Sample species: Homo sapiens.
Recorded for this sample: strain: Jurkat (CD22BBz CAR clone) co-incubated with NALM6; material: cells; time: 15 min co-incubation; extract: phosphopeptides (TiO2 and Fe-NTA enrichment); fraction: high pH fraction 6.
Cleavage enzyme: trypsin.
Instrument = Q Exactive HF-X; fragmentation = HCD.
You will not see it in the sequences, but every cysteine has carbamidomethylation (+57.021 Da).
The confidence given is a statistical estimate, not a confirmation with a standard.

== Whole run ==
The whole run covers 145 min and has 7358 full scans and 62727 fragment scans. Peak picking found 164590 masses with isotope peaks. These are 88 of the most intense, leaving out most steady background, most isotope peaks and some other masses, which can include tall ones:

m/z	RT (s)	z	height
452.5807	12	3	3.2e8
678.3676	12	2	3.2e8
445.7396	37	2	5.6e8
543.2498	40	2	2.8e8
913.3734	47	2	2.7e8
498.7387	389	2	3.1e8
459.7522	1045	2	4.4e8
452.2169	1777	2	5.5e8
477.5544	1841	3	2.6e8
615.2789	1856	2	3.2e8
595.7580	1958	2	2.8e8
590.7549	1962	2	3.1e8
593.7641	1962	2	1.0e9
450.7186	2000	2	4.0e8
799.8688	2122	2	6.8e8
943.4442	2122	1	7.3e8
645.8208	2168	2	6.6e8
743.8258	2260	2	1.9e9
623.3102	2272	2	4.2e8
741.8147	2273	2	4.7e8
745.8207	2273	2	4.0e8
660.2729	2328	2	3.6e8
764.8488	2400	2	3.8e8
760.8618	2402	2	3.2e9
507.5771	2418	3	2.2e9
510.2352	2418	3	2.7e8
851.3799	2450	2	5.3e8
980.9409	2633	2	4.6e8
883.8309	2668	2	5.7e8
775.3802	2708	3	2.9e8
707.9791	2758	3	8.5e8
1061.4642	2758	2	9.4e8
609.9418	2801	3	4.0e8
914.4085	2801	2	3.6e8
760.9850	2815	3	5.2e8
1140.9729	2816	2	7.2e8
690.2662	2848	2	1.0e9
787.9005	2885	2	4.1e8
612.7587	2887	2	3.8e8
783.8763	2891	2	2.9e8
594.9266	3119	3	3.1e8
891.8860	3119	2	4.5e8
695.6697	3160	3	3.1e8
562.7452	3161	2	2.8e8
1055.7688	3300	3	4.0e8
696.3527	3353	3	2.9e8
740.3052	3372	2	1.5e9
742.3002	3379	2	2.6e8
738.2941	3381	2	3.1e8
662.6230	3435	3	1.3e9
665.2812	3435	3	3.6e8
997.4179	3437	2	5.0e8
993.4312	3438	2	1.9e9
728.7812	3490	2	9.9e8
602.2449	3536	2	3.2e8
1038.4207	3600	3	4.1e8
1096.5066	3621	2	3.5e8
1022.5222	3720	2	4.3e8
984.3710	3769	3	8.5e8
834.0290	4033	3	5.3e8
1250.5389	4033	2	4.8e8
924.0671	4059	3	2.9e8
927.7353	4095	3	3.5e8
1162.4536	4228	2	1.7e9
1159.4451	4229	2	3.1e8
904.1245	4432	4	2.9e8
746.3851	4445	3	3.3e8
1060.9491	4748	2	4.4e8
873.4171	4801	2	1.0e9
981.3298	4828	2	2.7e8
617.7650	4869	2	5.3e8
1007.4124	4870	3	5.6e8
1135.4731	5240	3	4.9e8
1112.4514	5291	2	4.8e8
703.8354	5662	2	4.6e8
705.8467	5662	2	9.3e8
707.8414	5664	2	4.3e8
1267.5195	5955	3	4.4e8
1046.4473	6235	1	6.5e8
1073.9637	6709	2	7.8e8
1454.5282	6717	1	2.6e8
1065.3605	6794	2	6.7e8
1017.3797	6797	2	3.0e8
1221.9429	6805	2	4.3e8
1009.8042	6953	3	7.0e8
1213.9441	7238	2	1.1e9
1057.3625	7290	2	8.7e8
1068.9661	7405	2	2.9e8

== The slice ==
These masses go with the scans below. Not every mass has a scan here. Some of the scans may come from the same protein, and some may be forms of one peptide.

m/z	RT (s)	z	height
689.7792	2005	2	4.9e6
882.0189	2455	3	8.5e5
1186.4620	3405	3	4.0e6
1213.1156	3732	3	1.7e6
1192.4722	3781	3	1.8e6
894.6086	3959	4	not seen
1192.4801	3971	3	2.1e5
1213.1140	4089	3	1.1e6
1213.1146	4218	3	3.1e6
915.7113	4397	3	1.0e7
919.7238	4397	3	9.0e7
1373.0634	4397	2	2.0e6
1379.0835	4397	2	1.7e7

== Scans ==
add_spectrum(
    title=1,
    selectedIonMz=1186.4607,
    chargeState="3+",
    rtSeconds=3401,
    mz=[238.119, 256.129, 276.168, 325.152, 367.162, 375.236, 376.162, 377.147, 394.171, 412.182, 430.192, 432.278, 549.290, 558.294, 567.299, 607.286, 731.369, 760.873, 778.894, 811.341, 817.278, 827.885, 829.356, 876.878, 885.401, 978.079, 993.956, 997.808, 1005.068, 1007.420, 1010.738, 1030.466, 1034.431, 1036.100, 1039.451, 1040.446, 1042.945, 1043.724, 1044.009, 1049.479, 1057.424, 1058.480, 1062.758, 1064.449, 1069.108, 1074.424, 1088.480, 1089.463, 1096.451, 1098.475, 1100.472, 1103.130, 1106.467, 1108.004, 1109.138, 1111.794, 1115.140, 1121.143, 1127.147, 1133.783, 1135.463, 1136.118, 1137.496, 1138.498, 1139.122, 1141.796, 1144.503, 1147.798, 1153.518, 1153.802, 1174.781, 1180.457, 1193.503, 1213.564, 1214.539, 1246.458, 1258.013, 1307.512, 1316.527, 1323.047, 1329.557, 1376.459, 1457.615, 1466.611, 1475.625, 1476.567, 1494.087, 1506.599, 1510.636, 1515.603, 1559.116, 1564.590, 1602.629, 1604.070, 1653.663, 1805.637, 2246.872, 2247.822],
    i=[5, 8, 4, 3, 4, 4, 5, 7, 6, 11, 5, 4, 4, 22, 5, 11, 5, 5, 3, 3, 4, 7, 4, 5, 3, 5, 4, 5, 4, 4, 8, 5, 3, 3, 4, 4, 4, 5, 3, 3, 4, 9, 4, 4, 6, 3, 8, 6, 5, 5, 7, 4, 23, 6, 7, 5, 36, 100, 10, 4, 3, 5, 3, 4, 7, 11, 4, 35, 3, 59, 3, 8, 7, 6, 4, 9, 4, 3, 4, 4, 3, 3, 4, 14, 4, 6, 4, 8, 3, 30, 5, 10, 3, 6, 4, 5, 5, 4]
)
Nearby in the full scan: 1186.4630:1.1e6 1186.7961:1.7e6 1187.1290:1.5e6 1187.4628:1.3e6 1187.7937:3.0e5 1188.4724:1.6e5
Explained peaks:
276.168  y2 +TR
375.236  y3 +V
829.356  y7
1100.472  y9 +RD
1213.564  y10 +L
607.286  y10(2+)
876.878  y14(2+)
1564.590  y26(2+)
256.129  b3 +GPT
430.192  b5 +SS
1074.424  b10
1246.458  b12 +GD
1805.637  b17
1307.512  b23(2+)
731.369  y7-H3PO4
811.341  y7-H2O
558.294  y10-H3PO4(2+)
827.885  y14-H3PO4(2+)
885.401  y15-H3PO4(2+)
1042.945  y18-H3PO4(2+)
1193.503  y21-H3PO4(2+)
1258.013  y22-H3PO4(2+)
1515.603  y26-H3PO4(2+)
1559.116  y27-H3PO4(2+)
1602.629  y28-H3PO4(2+)
238.119  b3-H2O
325.152  b4-H2O
412.182  b5-H2O
1153.802  p-H3PO4(3+)
1180.457  p-H2O(3+)
ID: GPTSSPCEEEGDEGEEDRTS(+79.97)DLRDEASS(+79.97)VTR
Reliability: unlikely
Lower-ranked matches: GPTSSPCEEEGDEGEEDRT(+79.97)SDLRDEASS(+79.97)VTR (unlikely); GPTSSPCEEEGDEGEEDRTS(+79.97)DLRDEAS(+79.97)SVTR (unlikely); GPTSSPCEEEGDEGEEDRT(+79.97)SDLRDEAS(+79.97)SVTR (unlikely)
Too few site-determining ions to place the modification firmly.

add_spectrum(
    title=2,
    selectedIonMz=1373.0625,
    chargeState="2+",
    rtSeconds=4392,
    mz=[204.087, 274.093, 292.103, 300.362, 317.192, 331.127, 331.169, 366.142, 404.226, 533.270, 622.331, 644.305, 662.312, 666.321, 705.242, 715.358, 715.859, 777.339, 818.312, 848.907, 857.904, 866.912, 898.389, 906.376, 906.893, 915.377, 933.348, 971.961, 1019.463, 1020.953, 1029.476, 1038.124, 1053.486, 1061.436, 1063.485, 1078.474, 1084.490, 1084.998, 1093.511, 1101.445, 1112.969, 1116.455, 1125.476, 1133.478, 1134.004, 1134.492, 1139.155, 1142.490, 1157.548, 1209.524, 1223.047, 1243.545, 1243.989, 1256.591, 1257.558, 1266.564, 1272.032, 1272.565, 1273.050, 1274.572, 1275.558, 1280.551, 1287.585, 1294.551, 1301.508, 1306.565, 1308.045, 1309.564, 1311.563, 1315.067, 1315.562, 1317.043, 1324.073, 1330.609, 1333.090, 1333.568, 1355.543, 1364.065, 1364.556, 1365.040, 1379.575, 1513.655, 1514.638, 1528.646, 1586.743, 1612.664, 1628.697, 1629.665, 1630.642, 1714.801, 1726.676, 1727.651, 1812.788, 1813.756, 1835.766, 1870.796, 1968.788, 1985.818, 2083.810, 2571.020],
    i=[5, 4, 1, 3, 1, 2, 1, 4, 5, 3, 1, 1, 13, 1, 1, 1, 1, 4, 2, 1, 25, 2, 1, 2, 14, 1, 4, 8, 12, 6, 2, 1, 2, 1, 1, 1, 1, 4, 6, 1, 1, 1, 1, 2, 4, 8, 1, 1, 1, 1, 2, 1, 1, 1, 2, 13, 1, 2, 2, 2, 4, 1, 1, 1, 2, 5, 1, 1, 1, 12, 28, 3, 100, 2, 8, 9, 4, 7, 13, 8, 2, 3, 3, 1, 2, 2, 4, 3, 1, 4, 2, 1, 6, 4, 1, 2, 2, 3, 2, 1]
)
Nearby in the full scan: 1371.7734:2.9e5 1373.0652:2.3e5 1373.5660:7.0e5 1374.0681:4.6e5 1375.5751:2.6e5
Explained peaks:
317.192  y3 +AAR
404.226  y4 +S
533.270  y5 +E
662.312  y6 +E
777.339  y7 +D
906.376  y8 +E
1019.463  y9 +L
1134.492  y10 +D
1301.508  y11 +S(+79.97)
1528.646  y13 +RA
1812.788  y17
906.893  y17(2+)
1020.953  y19(2+) +LD
1078.474  y20(2+) +D
1142.490  y21(2+) +Q
1272.032  y24(2+) +GSD
1315.562  y25(2+) +S
705.242  b7
818.312  b8 +L
933.348  b9 +D
1726.676  b17
1968.788  b19 +LE
2083.810  b20 +D
2571.020  b25
644.305  y6-H2O
1274.572  y12-H3PO4
1586.743  y15-H3PO4
1714.801  y17-H3PO4
857.904  y17-H3PO4(2+)
898.389  y17-NH3(2+)
971.961  y19-H3PO4(2+)
1029.476  y20-H3PO4(2+)
1093.511  y21-H3PO4(2+)
1133.478  y21-H2O(2+)
1223.047  y24-H3PO4(2+)
1266.564  y25-H3PO4(2+)
1306.565  y25-H2O(2+)
1513.655  b16-H3PO4
1628.697  b17-H3PO4
1870.796  b19-H3PO4
1985.818  b20-H3PO4
1324.073  p-H3PO4(2+)
1364.065  p-H2O(2+)
1364.556  p-NH3(2+)
331.127  internal-SDQ
ID: DSGSDQDLDGAGVRAS(+79.97)DLEDEESAAR
Reliability: confident
Lower-ranked matches: none

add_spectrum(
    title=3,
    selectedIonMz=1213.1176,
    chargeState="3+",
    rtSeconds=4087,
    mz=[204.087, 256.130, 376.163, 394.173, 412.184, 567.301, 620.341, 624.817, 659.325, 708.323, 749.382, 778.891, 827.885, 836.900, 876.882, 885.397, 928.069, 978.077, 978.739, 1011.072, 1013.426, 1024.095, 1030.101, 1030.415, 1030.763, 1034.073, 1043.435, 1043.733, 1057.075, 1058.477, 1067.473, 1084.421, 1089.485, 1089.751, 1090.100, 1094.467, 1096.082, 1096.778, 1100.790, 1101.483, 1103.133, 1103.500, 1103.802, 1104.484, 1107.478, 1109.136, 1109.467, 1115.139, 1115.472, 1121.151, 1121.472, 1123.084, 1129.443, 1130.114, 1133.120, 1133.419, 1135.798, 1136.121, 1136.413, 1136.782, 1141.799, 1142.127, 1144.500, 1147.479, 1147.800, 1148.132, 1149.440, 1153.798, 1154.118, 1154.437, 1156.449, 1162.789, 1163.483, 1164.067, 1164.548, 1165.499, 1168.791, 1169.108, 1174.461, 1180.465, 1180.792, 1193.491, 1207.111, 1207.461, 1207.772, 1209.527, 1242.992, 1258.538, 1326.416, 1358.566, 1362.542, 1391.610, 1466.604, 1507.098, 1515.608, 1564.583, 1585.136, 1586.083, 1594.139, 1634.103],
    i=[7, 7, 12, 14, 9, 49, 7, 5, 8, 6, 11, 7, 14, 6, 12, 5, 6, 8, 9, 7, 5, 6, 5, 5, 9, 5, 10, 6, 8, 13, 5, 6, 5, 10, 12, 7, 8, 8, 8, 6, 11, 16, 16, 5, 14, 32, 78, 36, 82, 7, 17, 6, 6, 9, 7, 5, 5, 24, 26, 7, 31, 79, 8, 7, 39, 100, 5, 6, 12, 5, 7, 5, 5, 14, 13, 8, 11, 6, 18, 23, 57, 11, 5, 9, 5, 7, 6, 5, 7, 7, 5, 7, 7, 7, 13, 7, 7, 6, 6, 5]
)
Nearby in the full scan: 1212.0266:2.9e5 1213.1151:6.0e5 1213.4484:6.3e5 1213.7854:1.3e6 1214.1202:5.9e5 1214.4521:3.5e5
Explained peaks:
620.341  y6
749.382  y7 +E
567.301  y10(2+) +LRD
624.817  y11(2+) +D
708.323  y12(2+) +S(+79.97)
876.882  y14(2+) +RT(+79.97)
1156.449  y19(2+)
1564.583  y26(2+)
256.130  b3 +GPT
1326.416  b12
659.325  y12-H3PO4(2+)
827.885  y14-H3PO4(2+)
885.397  y15-H3PO4(2+)
1107.478  y19-H3PO4(2+)
1193.491  y21-H3PO4(2+)
1362.542  y23-H2O(2+)
1515.608  y26-H3PO4(2+)
412.184  b5-H3PO4
1180.465  p-H3PO4(3+)
1207.111  p-H2O(3+)
1180.792  p-H3PO4(3+)+i
ID: GPTSS(+79.97)PCEEEGDEGEEDRT(+79.97)S(+79.97)DLRDEASSVTR
Reliability: likely
Lower-ranked matches: GPTS(+79.97)SPCEEEGDEGEEDRT(+79.97)S(+79.97)DLRDEASSVTR (unlikely)
Too few site-determining ions to place the modification firmly.

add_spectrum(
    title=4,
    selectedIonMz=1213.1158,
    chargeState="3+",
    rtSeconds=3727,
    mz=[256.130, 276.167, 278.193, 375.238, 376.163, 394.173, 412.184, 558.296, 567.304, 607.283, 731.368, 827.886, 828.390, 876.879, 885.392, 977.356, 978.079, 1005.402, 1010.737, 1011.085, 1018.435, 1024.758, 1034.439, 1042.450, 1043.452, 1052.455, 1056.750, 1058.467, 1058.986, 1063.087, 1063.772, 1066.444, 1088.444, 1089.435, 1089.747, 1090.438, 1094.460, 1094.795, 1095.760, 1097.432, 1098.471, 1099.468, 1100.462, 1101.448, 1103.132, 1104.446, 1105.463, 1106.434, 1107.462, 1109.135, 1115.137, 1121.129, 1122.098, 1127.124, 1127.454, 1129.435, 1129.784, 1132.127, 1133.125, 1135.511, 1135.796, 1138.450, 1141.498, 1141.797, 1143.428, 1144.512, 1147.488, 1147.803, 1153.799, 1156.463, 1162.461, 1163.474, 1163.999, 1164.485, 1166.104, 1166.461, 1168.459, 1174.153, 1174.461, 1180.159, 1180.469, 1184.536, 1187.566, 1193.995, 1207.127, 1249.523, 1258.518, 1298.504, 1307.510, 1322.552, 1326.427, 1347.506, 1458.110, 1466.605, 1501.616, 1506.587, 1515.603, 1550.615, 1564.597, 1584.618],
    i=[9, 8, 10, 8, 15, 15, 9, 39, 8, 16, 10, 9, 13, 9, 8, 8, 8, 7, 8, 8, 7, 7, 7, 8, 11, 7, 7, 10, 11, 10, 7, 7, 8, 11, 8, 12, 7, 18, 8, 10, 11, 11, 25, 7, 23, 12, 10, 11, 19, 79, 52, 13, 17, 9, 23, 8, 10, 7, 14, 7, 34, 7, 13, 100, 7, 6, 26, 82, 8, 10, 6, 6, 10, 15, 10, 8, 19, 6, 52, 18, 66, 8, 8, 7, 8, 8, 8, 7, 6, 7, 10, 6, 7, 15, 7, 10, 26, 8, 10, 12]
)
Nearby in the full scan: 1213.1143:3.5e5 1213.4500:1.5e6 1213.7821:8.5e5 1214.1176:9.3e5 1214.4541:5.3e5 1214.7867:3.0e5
Explained peaks:
276.167  y2 +TR
375.238  y3 +V
1100.462  y9
607.283  y10(2+) +L
876.879  y14(2+)
1156.463  y19(2+)
1564.597  y26(2+)
256.130  b3 +GPT
1326.427  b12
1347.506  b23(2+)
731.368  y7-H3PO4
558.296  y10-H3PO4(2+)
827.886  y14-H3PO4(2+)
885.392  y15-H3PO4(2+)
1107.462  y19-H3PO4(2+)
1322.552  y23-H3PO4(2+)
1515.603  y26-H3PO4(2+)
412.184  b5-H3PO4
1298.504  b23-H3PO4(2+)
1180.469  p-H3PO4(3+)
1207.127  p-H2O(3+)
828.390  y14-H3PO4(2+)+i
ID: GPTSS(+79.97)PCEEEGDEGEEDRTS(+79.97)DLRDEASS(+79.97)VTR
Reliability: unlikely
Lower-ranked matches: GPTSS(+79.97)PCEEEGDEGEEDRT(+79.97)SDLRDEASS(+79.97)VTR (unlikely); GPTSS(+79.97)PCEEEGDEGEEDRTS(+79.97)DLRDEAS(+79.97)SVTR (unlikely); GPTSS(+79.97)PCEEEGDEGEEDRT(+79.97)SDLRDEAS(+79.97)SVTR (unlikely)
Too few site-determining ions to place the modification firmly.

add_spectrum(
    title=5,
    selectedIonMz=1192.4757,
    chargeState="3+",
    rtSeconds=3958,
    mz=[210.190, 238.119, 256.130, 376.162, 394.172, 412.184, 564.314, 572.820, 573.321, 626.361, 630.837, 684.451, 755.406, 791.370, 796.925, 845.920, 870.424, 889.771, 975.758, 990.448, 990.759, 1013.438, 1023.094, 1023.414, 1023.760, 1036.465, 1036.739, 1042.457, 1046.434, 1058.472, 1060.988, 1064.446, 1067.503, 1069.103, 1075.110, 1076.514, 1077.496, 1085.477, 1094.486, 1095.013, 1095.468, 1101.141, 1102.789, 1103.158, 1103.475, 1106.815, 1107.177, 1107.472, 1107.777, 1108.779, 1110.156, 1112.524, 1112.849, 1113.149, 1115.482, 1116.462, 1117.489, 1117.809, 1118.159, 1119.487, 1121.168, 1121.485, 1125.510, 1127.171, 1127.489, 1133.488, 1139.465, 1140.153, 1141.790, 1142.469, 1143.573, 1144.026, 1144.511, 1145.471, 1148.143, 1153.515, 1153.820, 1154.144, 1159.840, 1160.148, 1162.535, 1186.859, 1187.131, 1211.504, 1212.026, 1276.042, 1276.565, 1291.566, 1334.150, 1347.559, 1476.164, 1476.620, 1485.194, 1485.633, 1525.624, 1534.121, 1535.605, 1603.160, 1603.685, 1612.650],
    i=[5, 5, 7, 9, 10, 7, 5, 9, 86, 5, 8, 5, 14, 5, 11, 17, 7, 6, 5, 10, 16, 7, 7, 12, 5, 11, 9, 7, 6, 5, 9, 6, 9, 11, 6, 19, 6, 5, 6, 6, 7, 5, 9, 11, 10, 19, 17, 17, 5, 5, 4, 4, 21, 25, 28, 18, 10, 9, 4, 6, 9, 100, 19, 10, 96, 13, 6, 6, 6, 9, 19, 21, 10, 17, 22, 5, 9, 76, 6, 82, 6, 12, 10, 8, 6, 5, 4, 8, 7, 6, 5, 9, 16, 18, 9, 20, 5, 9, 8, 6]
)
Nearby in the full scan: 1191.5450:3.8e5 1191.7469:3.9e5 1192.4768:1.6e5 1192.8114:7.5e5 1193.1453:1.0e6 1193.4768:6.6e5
Explained peaks:
626.361  y6
755.406  y7 +E
870.424  y8 +D
573.321  y10(2+) +LR(+6.02)
630.837  y11(2+) +D
845.920  y14(2+) +R(+6.02)TS(+79.97)
1060.988  y18(2+)
1125.510  y19(2+) +E
1276.042  y22(2+) +EGD
256.130  b3 +GPT
564.314  y10-H2O(2+)
796.925  y14-H3PO4(2+)
1076.514  y19-H3PO4(2+)
1162.535  y21-H3PO4(2+)
1476.620  y25-NH3(2+)
238.119  b3-H2O
412.184  b5-H3PO4
ID: GPTSS(+79.97)PCEEEGDEGEEDR(+6.02)TS(+79.97)DLR(+6.02)DEASSVTR(+6.02)
Reliability: possible
Lower-ranked matches: GPTSS(+79.97)PCEEEGDEGEEDR(+6.02)T(+79.97)SDLR(+6.02)DEASSVTR(+6.02) (unlikely); GPTS(+79.97)SPCEEEGDEGEEDR(+6.02)TS(+79.97)DLR(+6.02)DEASSVTR(+6.02) (unlikely); GPTS(+79.97)SPCEEEGDEGEEDR(+6.02)T(+79.97)SDLR(+6.02)DEASSVTR(+6.02) (unlikely)
Too few site-determining ions to place the modification firmly.

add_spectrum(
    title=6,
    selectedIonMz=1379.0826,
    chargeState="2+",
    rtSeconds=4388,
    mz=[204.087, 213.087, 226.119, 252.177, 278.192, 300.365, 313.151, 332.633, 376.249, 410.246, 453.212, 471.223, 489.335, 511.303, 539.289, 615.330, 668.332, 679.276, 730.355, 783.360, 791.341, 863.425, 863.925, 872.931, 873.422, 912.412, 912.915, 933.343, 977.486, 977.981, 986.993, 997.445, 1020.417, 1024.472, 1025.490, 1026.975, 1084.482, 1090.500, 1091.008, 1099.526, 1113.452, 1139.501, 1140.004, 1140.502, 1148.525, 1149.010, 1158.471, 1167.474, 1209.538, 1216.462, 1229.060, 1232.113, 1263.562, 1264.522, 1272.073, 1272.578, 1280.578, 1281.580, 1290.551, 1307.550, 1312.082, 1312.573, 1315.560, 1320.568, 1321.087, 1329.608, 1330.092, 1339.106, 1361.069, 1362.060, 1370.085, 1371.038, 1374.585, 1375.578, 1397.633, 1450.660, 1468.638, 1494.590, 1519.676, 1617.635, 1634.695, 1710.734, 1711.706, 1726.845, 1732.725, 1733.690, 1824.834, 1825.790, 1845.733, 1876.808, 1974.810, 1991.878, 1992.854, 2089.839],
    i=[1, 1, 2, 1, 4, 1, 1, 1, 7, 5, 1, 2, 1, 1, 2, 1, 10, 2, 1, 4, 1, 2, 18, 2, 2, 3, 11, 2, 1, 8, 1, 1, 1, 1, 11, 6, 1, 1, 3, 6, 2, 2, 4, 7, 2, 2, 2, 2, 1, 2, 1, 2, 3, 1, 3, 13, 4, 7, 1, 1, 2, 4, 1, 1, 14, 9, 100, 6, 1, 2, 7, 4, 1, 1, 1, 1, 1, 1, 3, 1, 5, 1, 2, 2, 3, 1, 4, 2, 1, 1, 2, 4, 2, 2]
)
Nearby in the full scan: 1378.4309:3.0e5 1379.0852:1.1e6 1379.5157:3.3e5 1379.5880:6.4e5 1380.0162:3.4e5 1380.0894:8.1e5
Against scan 2, the neutral mass is about 12.04 Da heavier. Shared peaks include that scan's b9. Moved by the same mass, divided by the ion's charge: scan 2's y17 to 1824.834, y17(2+) to 912.915, y19(2+) to 1026.975, y20(2+) to 1084.482, y21(2+) to 1148.525.
Explained peaks:
252.177  y2 +AR(+6.02)
410.246  y4 +SA
539.289  y5 +E
668.332  y6 +E
783.360  y7 +D
912.412  y8 +E
1025.490  y9 +L
1140.502  y10 +D
1824.834  y17
912.915  y17(2+)
1026.975  y19(2+) +LD
1084.482  y20(2+) +D
1148.525  y21(2+) +Q
933.343  b9
1450.660  b15
1617.635  b16 +S(+79.97)
1974.810  b19 +DLE
2089.839  b20 +D
1209.538  y11-H3PO4
1280.578  y12-H3PO4
1726.845  y17-H3PO4
863.925  y17-H3PO4(2+)
977.981  y19-H3PO4(2+)
1099.526  y21-H3PO4(2+)
1139.501  y21-H2O(2+)
1140.004  y21-NH3(2+)
1229.060  y24-H3PO4(2+)
1272.578  y25-H3PO4(2+)
1312.573  y25-H2O(2+)
1519.676  b16-H3PO4
1634.695  b17-H3PO4
1876.808  b19-H3PO4
1991.878  b20-H3PO4
1330.092  p-H3PO4(2+)
1370.085  p-H2O(2+)
ID: DSGSDQDLDGAGVR(+6.02)AS(+79.97)DLEDEESAAR(+6.02)
Reliability: confident
Lower-ranked matches: none

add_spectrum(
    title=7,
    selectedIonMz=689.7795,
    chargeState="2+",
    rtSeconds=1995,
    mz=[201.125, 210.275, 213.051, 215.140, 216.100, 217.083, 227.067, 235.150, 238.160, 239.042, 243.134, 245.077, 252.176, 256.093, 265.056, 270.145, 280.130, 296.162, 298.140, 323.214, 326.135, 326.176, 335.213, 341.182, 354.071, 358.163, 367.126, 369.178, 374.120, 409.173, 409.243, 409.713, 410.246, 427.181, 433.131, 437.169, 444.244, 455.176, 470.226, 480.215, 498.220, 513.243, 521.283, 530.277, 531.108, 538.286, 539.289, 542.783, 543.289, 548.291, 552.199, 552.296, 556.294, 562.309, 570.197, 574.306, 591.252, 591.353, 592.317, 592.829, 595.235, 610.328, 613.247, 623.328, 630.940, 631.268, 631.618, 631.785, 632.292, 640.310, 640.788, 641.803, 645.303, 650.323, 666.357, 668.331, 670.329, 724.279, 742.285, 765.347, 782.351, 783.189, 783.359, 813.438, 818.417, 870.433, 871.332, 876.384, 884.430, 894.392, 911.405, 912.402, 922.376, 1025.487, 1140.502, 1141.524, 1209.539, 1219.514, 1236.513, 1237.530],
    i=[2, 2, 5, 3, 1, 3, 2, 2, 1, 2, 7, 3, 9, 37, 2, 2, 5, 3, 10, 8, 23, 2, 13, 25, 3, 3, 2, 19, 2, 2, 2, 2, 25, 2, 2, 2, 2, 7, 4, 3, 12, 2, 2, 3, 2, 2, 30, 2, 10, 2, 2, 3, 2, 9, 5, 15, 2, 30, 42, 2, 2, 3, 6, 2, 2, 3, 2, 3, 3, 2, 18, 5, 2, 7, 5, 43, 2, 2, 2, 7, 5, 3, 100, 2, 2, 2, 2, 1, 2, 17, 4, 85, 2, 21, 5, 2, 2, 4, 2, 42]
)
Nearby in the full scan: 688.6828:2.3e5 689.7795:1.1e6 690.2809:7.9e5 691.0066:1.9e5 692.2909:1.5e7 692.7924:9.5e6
Compared with scan 6, this peptide measures about 1378.61 Da lighter. Shared peaks include scan 6's y2, y4, y5, y6, y7, y8, y9 and y10.
Explained peaks:
252.176  y2 +AR(+6.02)
323.214  y3 +A
410.246  y4 +S
539.289  y5 +E
668.331  y6 +E
783.359  y7 +D
912.402  y8 +E
1025.487  y9 +L
513.243  y9(2+)
1140.502  y10 +D
239.042  b2 +AS(+79.97)
354.071  b3 +D
235.150  y2-NH3
521.283  y5-H2O
650.323  y6-H2O
765.347  y7-H2O
894.392  y8-H2O
1209.539  y11-H3PO4
256.093  b3-H3PO4
369.178  b4-H3PO4
498.220  b5-H3PO4
613.247  b6-H3PO4
742.285  b7-H3PO4
871.332  b8-H3PO4
640.788  p-H3PO4(2+)
215.140  internal-LE-CO
217.083  internal-ES
227.067  internal-ED-H2O
243.134  internal-LE
245.077  internal-ED
358.163  internal-DLE
374.120  internal-EDE
ID: AS(+79.97)DLEDEESAAR(+6.02)
Reliability: confident
Lower-ranked matches: none

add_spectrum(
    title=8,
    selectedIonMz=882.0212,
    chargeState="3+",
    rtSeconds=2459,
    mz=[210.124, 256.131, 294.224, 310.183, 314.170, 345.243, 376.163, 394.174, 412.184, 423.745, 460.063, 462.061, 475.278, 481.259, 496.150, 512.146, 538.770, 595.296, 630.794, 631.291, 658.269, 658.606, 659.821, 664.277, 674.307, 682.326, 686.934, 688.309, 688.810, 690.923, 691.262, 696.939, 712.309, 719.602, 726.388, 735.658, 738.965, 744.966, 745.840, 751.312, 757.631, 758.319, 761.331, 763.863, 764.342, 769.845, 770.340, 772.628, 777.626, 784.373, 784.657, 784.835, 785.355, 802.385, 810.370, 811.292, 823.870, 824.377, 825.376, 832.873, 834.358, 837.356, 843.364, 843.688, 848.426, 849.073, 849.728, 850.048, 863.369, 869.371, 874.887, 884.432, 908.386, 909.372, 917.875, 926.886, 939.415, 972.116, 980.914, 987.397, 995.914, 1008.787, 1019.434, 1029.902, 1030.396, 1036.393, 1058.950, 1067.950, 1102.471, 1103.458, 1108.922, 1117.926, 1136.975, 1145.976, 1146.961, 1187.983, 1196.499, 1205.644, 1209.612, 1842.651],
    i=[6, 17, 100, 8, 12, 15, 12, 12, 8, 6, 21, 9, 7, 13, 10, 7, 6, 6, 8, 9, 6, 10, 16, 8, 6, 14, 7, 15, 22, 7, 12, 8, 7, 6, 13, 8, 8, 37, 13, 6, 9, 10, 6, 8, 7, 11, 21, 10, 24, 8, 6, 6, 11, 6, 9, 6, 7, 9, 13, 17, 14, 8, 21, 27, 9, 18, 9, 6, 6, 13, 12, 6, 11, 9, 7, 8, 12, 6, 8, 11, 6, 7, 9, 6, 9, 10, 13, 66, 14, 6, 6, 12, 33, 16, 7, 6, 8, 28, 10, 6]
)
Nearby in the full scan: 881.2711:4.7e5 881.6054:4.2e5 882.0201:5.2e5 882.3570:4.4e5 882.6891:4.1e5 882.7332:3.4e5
Explained peaks:
294.224  y2 +LR(+6.02)
595.296  y10(2+)
659.821  y11(2+) +E
745.840  y13(2+) +GD
810.370  y14(2+) +E
874.887  y15(2+) +E
939.415  y16(2+) +E
1019.434  y17(2+) +C
1067.950  y18(2+) +P
256.131  b3 +GPT
1058.950  y18-H2O(2+)
1102.471  y19-H3PO4(2+)
1145.976  y20-H3PO4(2+)
1196.499  y21-H3PO4(2+)
412.184  b5-H3PO4
ID: GPTSS(+79.97)PCEEEGDEGEEDR(+6.02)TSDLR(+6.02)
Reliability: probable
Lower-ranked matches: GPTS(+79.97)SPCEEEGDEGEEDR(+6.02)TSDLR(+6.02) (unlikely)
Too few site-determining ions to place the modification firmly.

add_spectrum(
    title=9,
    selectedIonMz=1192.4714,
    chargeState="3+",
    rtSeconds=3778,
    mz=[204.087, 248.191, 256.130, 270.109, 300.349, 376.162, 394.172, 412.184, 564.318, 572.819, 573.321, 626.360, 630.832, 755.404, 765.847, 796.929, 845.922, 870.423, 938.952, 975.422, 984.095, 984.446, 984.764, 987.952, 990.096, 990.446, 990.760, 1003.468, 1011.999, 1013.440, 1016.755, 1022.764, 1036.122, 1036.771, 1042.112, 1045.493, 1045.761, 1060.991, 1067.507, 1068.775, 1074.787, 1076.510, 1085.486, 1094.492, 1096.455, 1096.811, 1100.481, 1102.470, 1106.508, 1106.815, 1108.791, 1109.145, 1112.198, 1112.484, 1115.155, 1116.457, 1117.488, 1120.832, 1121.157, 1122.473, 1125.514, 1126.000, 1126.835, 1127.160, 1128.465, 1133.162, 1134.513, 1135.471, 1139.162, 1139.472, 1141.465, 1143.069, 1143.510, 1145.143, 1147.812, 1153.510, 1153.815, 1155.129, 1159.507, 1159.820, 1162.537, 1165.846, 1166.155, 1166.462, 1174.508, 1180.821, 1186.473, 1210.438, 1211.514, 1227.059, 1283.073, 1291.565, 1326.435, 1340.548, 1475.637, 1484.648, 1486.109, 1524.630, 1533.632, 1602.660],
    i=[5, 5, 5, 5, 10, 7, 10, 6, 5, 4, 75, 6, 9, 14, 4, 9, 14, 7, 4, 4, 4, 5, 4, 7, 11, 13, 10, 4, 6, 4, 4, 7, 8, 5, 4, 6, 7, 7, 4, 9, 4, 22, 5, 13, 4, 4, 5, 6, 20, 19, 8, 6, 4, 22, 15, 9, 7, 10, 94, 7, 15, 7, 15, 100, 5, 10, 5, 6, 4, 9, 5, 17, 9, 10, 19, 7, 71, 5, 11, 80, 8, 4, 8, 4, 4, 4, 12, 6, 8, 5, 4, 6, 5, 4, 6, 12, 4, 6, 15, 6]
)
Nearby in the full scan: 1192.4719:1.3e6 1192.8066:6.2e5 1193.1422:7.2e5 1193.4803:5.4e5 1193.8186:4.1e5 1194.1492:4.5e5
Relative to scan 8, the neutral mass is about 931.35 Da heavier. Shared peaks include that scan's b3. Moved by the same mass, divided by the ion's charge: that scan's y10(2+) to 1060.991 (y18(2+) here), y11(2+) to 1125.514 (y19(2+) here), y13(2+) to 1211.514 (y21(2+) here), y18(2+) to 1533.632 (y26(2+) here).
Explained peaks:
626.360  y6
755.404  y7 +E
870.423  y8 +D
573.321  y10(2+) +LR(+6.02)
630.832  y11(2+) +D
845.922  y14(2+) +R(+6.02)TS(+79.97)
1060.991  y18(2+)
1125.514  y19(2+) +E
1211.514  y21(2+) +GD
1533.632  y26(2+)
256.130  b3 +GPT
1326.435  b12
564.318  y10-H2O(2+)
796.929  y14-H3PO4(2+)
1011.999  y18-H3PO4(2+)
1076.510  y19-H3PO4(2+)
1174.508  y20-NH3(2+)
1162.537  y21-H3PO4(2+)
1227.059  y22-H3PO4(2+)
1291.565  y23-H3PO4(2+)
1484.648  y26-H3PO4(2+)
1524.630  y26-H2O(2+)
412.184  b5-H3PO4
1159.820  p-H3PO4(3+)
1186.473  p-H2O(3+)
ID: GPTSS(+79.97)PCEEEGDEGEEDR(+6.02)TS(+79.97)DLR(+6.02)DEASSVTR(+6.02)
Reliability: possible
Lower-ranked matches: GPTSS(+79.97)PCEEEGDEGEEDR(+6.02)T(+79.97)SDLR(+6.02)DEASSVTR(+6.02) (unlikely); GPTS(+79.97)SPCEEEGDEGEEDR(+6.02)TS(+79.97)DLR(+6.02)DEASSVTR(+6.02) (unlikely)
Too few site-determining ions to place the modification firmly.

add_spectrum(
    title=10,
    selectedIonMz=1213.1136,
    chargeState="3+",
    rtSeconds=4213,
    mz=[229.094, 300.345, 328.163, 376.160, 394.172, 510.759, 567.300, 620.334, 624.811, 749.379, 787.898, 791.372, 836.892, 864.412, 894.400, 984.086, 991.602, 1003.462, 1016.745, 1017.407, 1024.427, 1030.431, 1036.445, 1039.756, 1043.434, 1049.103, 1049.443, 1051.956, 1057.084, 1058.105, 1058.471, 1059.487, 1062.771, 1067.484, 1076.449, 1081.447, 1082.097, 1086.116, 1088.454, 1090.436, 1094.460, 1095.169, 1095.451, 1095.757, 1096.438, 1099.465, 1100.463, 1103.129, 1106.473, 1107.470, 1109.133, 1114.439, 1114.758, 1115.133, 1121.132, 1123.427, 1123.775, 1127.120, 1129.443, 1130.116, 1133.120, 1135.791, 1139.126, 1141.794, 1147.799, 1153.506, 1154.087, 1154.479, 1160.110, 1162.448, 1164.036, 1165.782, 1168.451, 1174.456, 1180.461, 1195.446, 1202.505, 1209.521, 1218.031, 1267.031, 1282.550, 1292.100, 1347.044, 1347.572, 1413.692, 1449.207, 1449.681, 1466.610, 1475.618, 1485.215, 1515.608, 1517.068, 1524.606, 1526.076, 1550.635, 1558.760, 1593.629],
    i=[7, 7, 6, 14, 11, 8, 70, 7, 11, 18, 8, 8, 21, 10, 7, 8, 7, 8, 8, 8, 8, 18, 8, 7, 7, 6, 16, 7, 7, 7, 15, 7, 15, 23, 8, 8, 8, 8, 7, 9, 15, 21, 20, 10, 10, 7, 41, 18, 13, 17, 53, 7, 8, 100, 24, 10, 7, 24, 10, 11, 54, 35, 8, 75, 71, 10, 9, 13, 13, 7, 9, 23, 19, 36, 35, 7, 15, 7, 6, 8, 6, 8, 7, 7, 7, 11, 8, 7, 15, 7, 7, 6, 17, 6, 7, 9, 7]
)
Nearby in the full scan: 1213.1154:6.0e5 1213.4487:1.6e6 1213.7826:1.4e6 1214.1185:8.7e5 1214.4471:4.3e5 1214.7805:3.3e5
Explained peaks:
620.334  y6
749.379  y7 +E
864.412  y8 +D
510.759  y9(2+) +R
567.300  y10(2+) +L
624.811  y11(2+) +D
836.892  y14(2+) +RTS(+79.97)
894.400  y15(2+) +D
1051.956  y18(2+) +GEE
1202.505  y21(2+) +GDE
1267.031  y22(2+) +E
1524.606  y26(2+)
787.898  y14-H3PO4(2+)
1043.434  y18-NH3(2+)
1067.484  y19-H3PO4(2+)
1107.470  y19-H2O(2+)
1153.506  y21-H3PO4(2+)
1218.031  y22-H3PO4(2+)
1282.550  y23-H3PO4(2+)
1475.618  y26-H3PO4(2+)
1515.608  y26-H2O(2+)
1180.461  p-H3PO4(3+)
ID: GPTS(+79.97)S(+79.97)PCEEEGDEGEEDRTS(+79.97)DLRDEASSVTR
Reliability: unlikely
Lower-ranked matches: GPT(+79.97)SS(+79.97)PCEEEGDEGEEDRTS(+79.97)DLRDEASSVTR (unlikely); GPTS(+79.97)S(+79.97)PCEEEGDEGEEDRT(+79.97)SDLRDEASSVTR (unlikely); GPT(+79.97)SS(+79.97)PCEEEGDEGEEDRT(+79.97)SDLRDEASSVTR (unlikely)
Too few site-determining ions to place the modification firmly.

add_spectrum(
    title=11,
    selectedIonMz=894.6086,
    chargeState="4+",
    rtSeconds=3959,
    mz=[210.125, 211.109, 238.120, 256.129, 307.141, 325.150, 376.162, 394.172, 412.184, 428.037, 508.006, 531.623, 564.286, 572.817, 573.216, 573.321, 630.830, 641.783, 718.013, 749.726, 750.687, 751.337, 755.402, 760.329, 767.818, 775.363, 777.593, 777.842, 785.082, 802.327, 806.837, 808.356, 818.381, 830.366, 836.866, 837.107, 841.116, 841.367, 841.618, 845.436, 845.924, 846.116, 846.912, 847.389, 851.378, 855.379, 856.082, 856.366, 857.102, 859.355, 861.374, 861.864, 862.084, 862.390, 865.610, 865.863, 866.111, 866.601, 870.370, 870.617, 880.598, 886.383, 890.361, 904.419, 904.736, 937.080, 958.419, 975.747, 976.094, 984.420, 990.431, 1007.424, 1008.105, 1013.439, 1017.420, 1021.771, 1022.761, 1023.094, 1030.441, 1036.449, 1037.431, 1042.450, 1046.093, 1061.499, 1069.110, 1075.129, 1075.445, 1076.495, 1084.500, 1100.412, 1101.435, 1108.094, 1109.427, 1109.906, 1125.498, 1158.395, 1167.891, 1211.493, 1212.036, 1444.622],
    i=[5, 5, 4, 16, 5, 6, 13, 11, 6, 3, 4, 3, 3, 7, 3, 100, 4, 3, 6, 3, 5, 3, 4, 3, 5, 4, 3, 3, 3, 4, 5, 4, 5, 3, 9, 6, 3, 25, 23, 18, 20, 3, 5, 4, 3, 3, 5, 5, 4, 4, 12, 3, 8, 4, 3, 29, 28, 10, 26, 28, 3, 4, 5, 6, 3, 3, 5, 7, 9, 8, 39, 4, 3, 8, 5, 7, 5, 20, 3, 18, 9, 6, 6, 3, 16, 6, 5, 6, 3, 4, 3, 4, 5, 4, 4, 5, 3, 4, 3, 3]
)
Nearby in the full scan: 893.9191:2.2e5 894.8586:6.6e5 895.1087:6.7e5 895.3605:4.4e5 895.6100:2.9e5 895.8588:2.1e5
Explained peaks:
755.402  y7
573.321  y10(2+) +LR(+6.02)D
630.830  y11(2+) +D
845.924  y14(2+) +R(+6.02)TS(+79.97)
564.286  y14(3+)
1125.498  y19(2+)
937.080  y24(3+)
1022.761  y26(3+) +PC
256.129  b3 +GPT
1158.395  b20(2+)
1076.495  y19-H3PO4(2+)
238.120  b3-H2O
325.150  b4-H2O
412.184  b5-H3PO4
890.361  p-NH3(4+)
ID: GPTSS(+79.97)PCEEEGDEGEEDR(+6.02)TS(+79.97)DLR(+6.02)DEASSVTR(+6.02)
Reliability: unlikely
Lower-ranked matches: GPTSS(+79.97)PCEEEGDEGEEDR(+6.02)T(+79.97)SDLR(+6.02)DEASSVTR(+6.02) (unlikely); GPTS(+79.97)SPCEEEGDEGEEDR(+6.02)TS(+79.97)DLR(+6.02)DEASSVTR(+6.02) (unlikely); GPTS(+79.97)SPCEEEGDEGEEDR(+6.02)T(+79.97)SDLR(+6.02)DEASSVTR(+6.02) (unlikely)
Too few site-determining ions to place the modification firmly.

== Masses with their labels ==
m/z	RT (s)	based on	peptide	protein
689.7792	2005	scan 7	AS(+79.97)DLEDEESAAR(+6.02)	ZC3H18
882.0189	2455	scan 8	GPTSS(+79.97)PCEEEGDEGEEDR(+6.02)TSDLR(+6.02) (site uncertain)	ZC3H18
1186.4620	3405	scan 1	GPTSSPCEEEGDEGEEDRTS(+79.97)DLRDEASS(+79.97)VTR (site uncertain)	ZC3H18
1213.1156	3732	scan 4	GPTSS(+79.97)PCEEEGDEGEEDRTS(+79.97)DLRDEASS(+79.97)VTR (only a guess)	ZC3H18, if the peptide is right
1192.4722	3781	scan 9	GPTSS(+79.97)PCEEEGDEGEEDR(+6.02)TS(+79.97)DLR(+6.02)DEASSVTR(+6.02) (site uncertain)	ZC3H18
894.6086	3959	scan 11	GPTSS(+79.97)PCEEEGDEGEEDR(+6.02)TS(+79.97)DLR(+6.02)DEASSVTR(+6.02) (only a guess)	ZC3H18, if the peptide is right
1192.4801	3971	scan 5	GPTSS(+79.97)PCEEEGDEGEEDR(+6.02)TS(+79.97)DLR(+6.02)DEASSVTR(+6.02) (site uncertain)	ZC3H18
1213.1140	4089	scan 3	GPTSS(+79.97)PCEEEGDEGEEDRT(+79.97)S(+79.97)DLRDEASSVTR (site uncertain)	ZC3H18
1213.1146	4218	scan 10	GPTS(+79.97)S(+79.97)PCEEEGDEGEEDRTS(+79.97)DLRDEASSVTR (site uncertain)	ZC3H18
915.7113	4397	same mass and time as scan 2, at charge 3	DSGSDQDLDGAGVRAS(+79.97)DLEDEESAAR	ZC3H18
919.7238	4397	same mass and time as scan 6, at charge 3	DSGSDQDLDGAGVR(+6.02)AS(+79.97)DLEDEESAAR(+6.02)	ZC3H18
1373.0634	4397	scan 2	DSGSDQDLDGAGVRAS(+79.97)DLEDEESAAR	ZC3H18
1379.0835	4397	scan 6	DSGSDQDLDGAGVR(+6.02)AS(+79.97)DLEDEESAAR(+6.02)	ZC3H18

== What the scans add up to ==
- Scans 1, 2, 3, 5, 6, 7, 8, 9 and 10: 4 peptides of Zinc finger CCCH domain-containing protein 18 (ZC3H18, Q86VM9). These scans cover residues 31-56 and 91-121 of its 953 residues. Scans 4 and 11 may belong here too.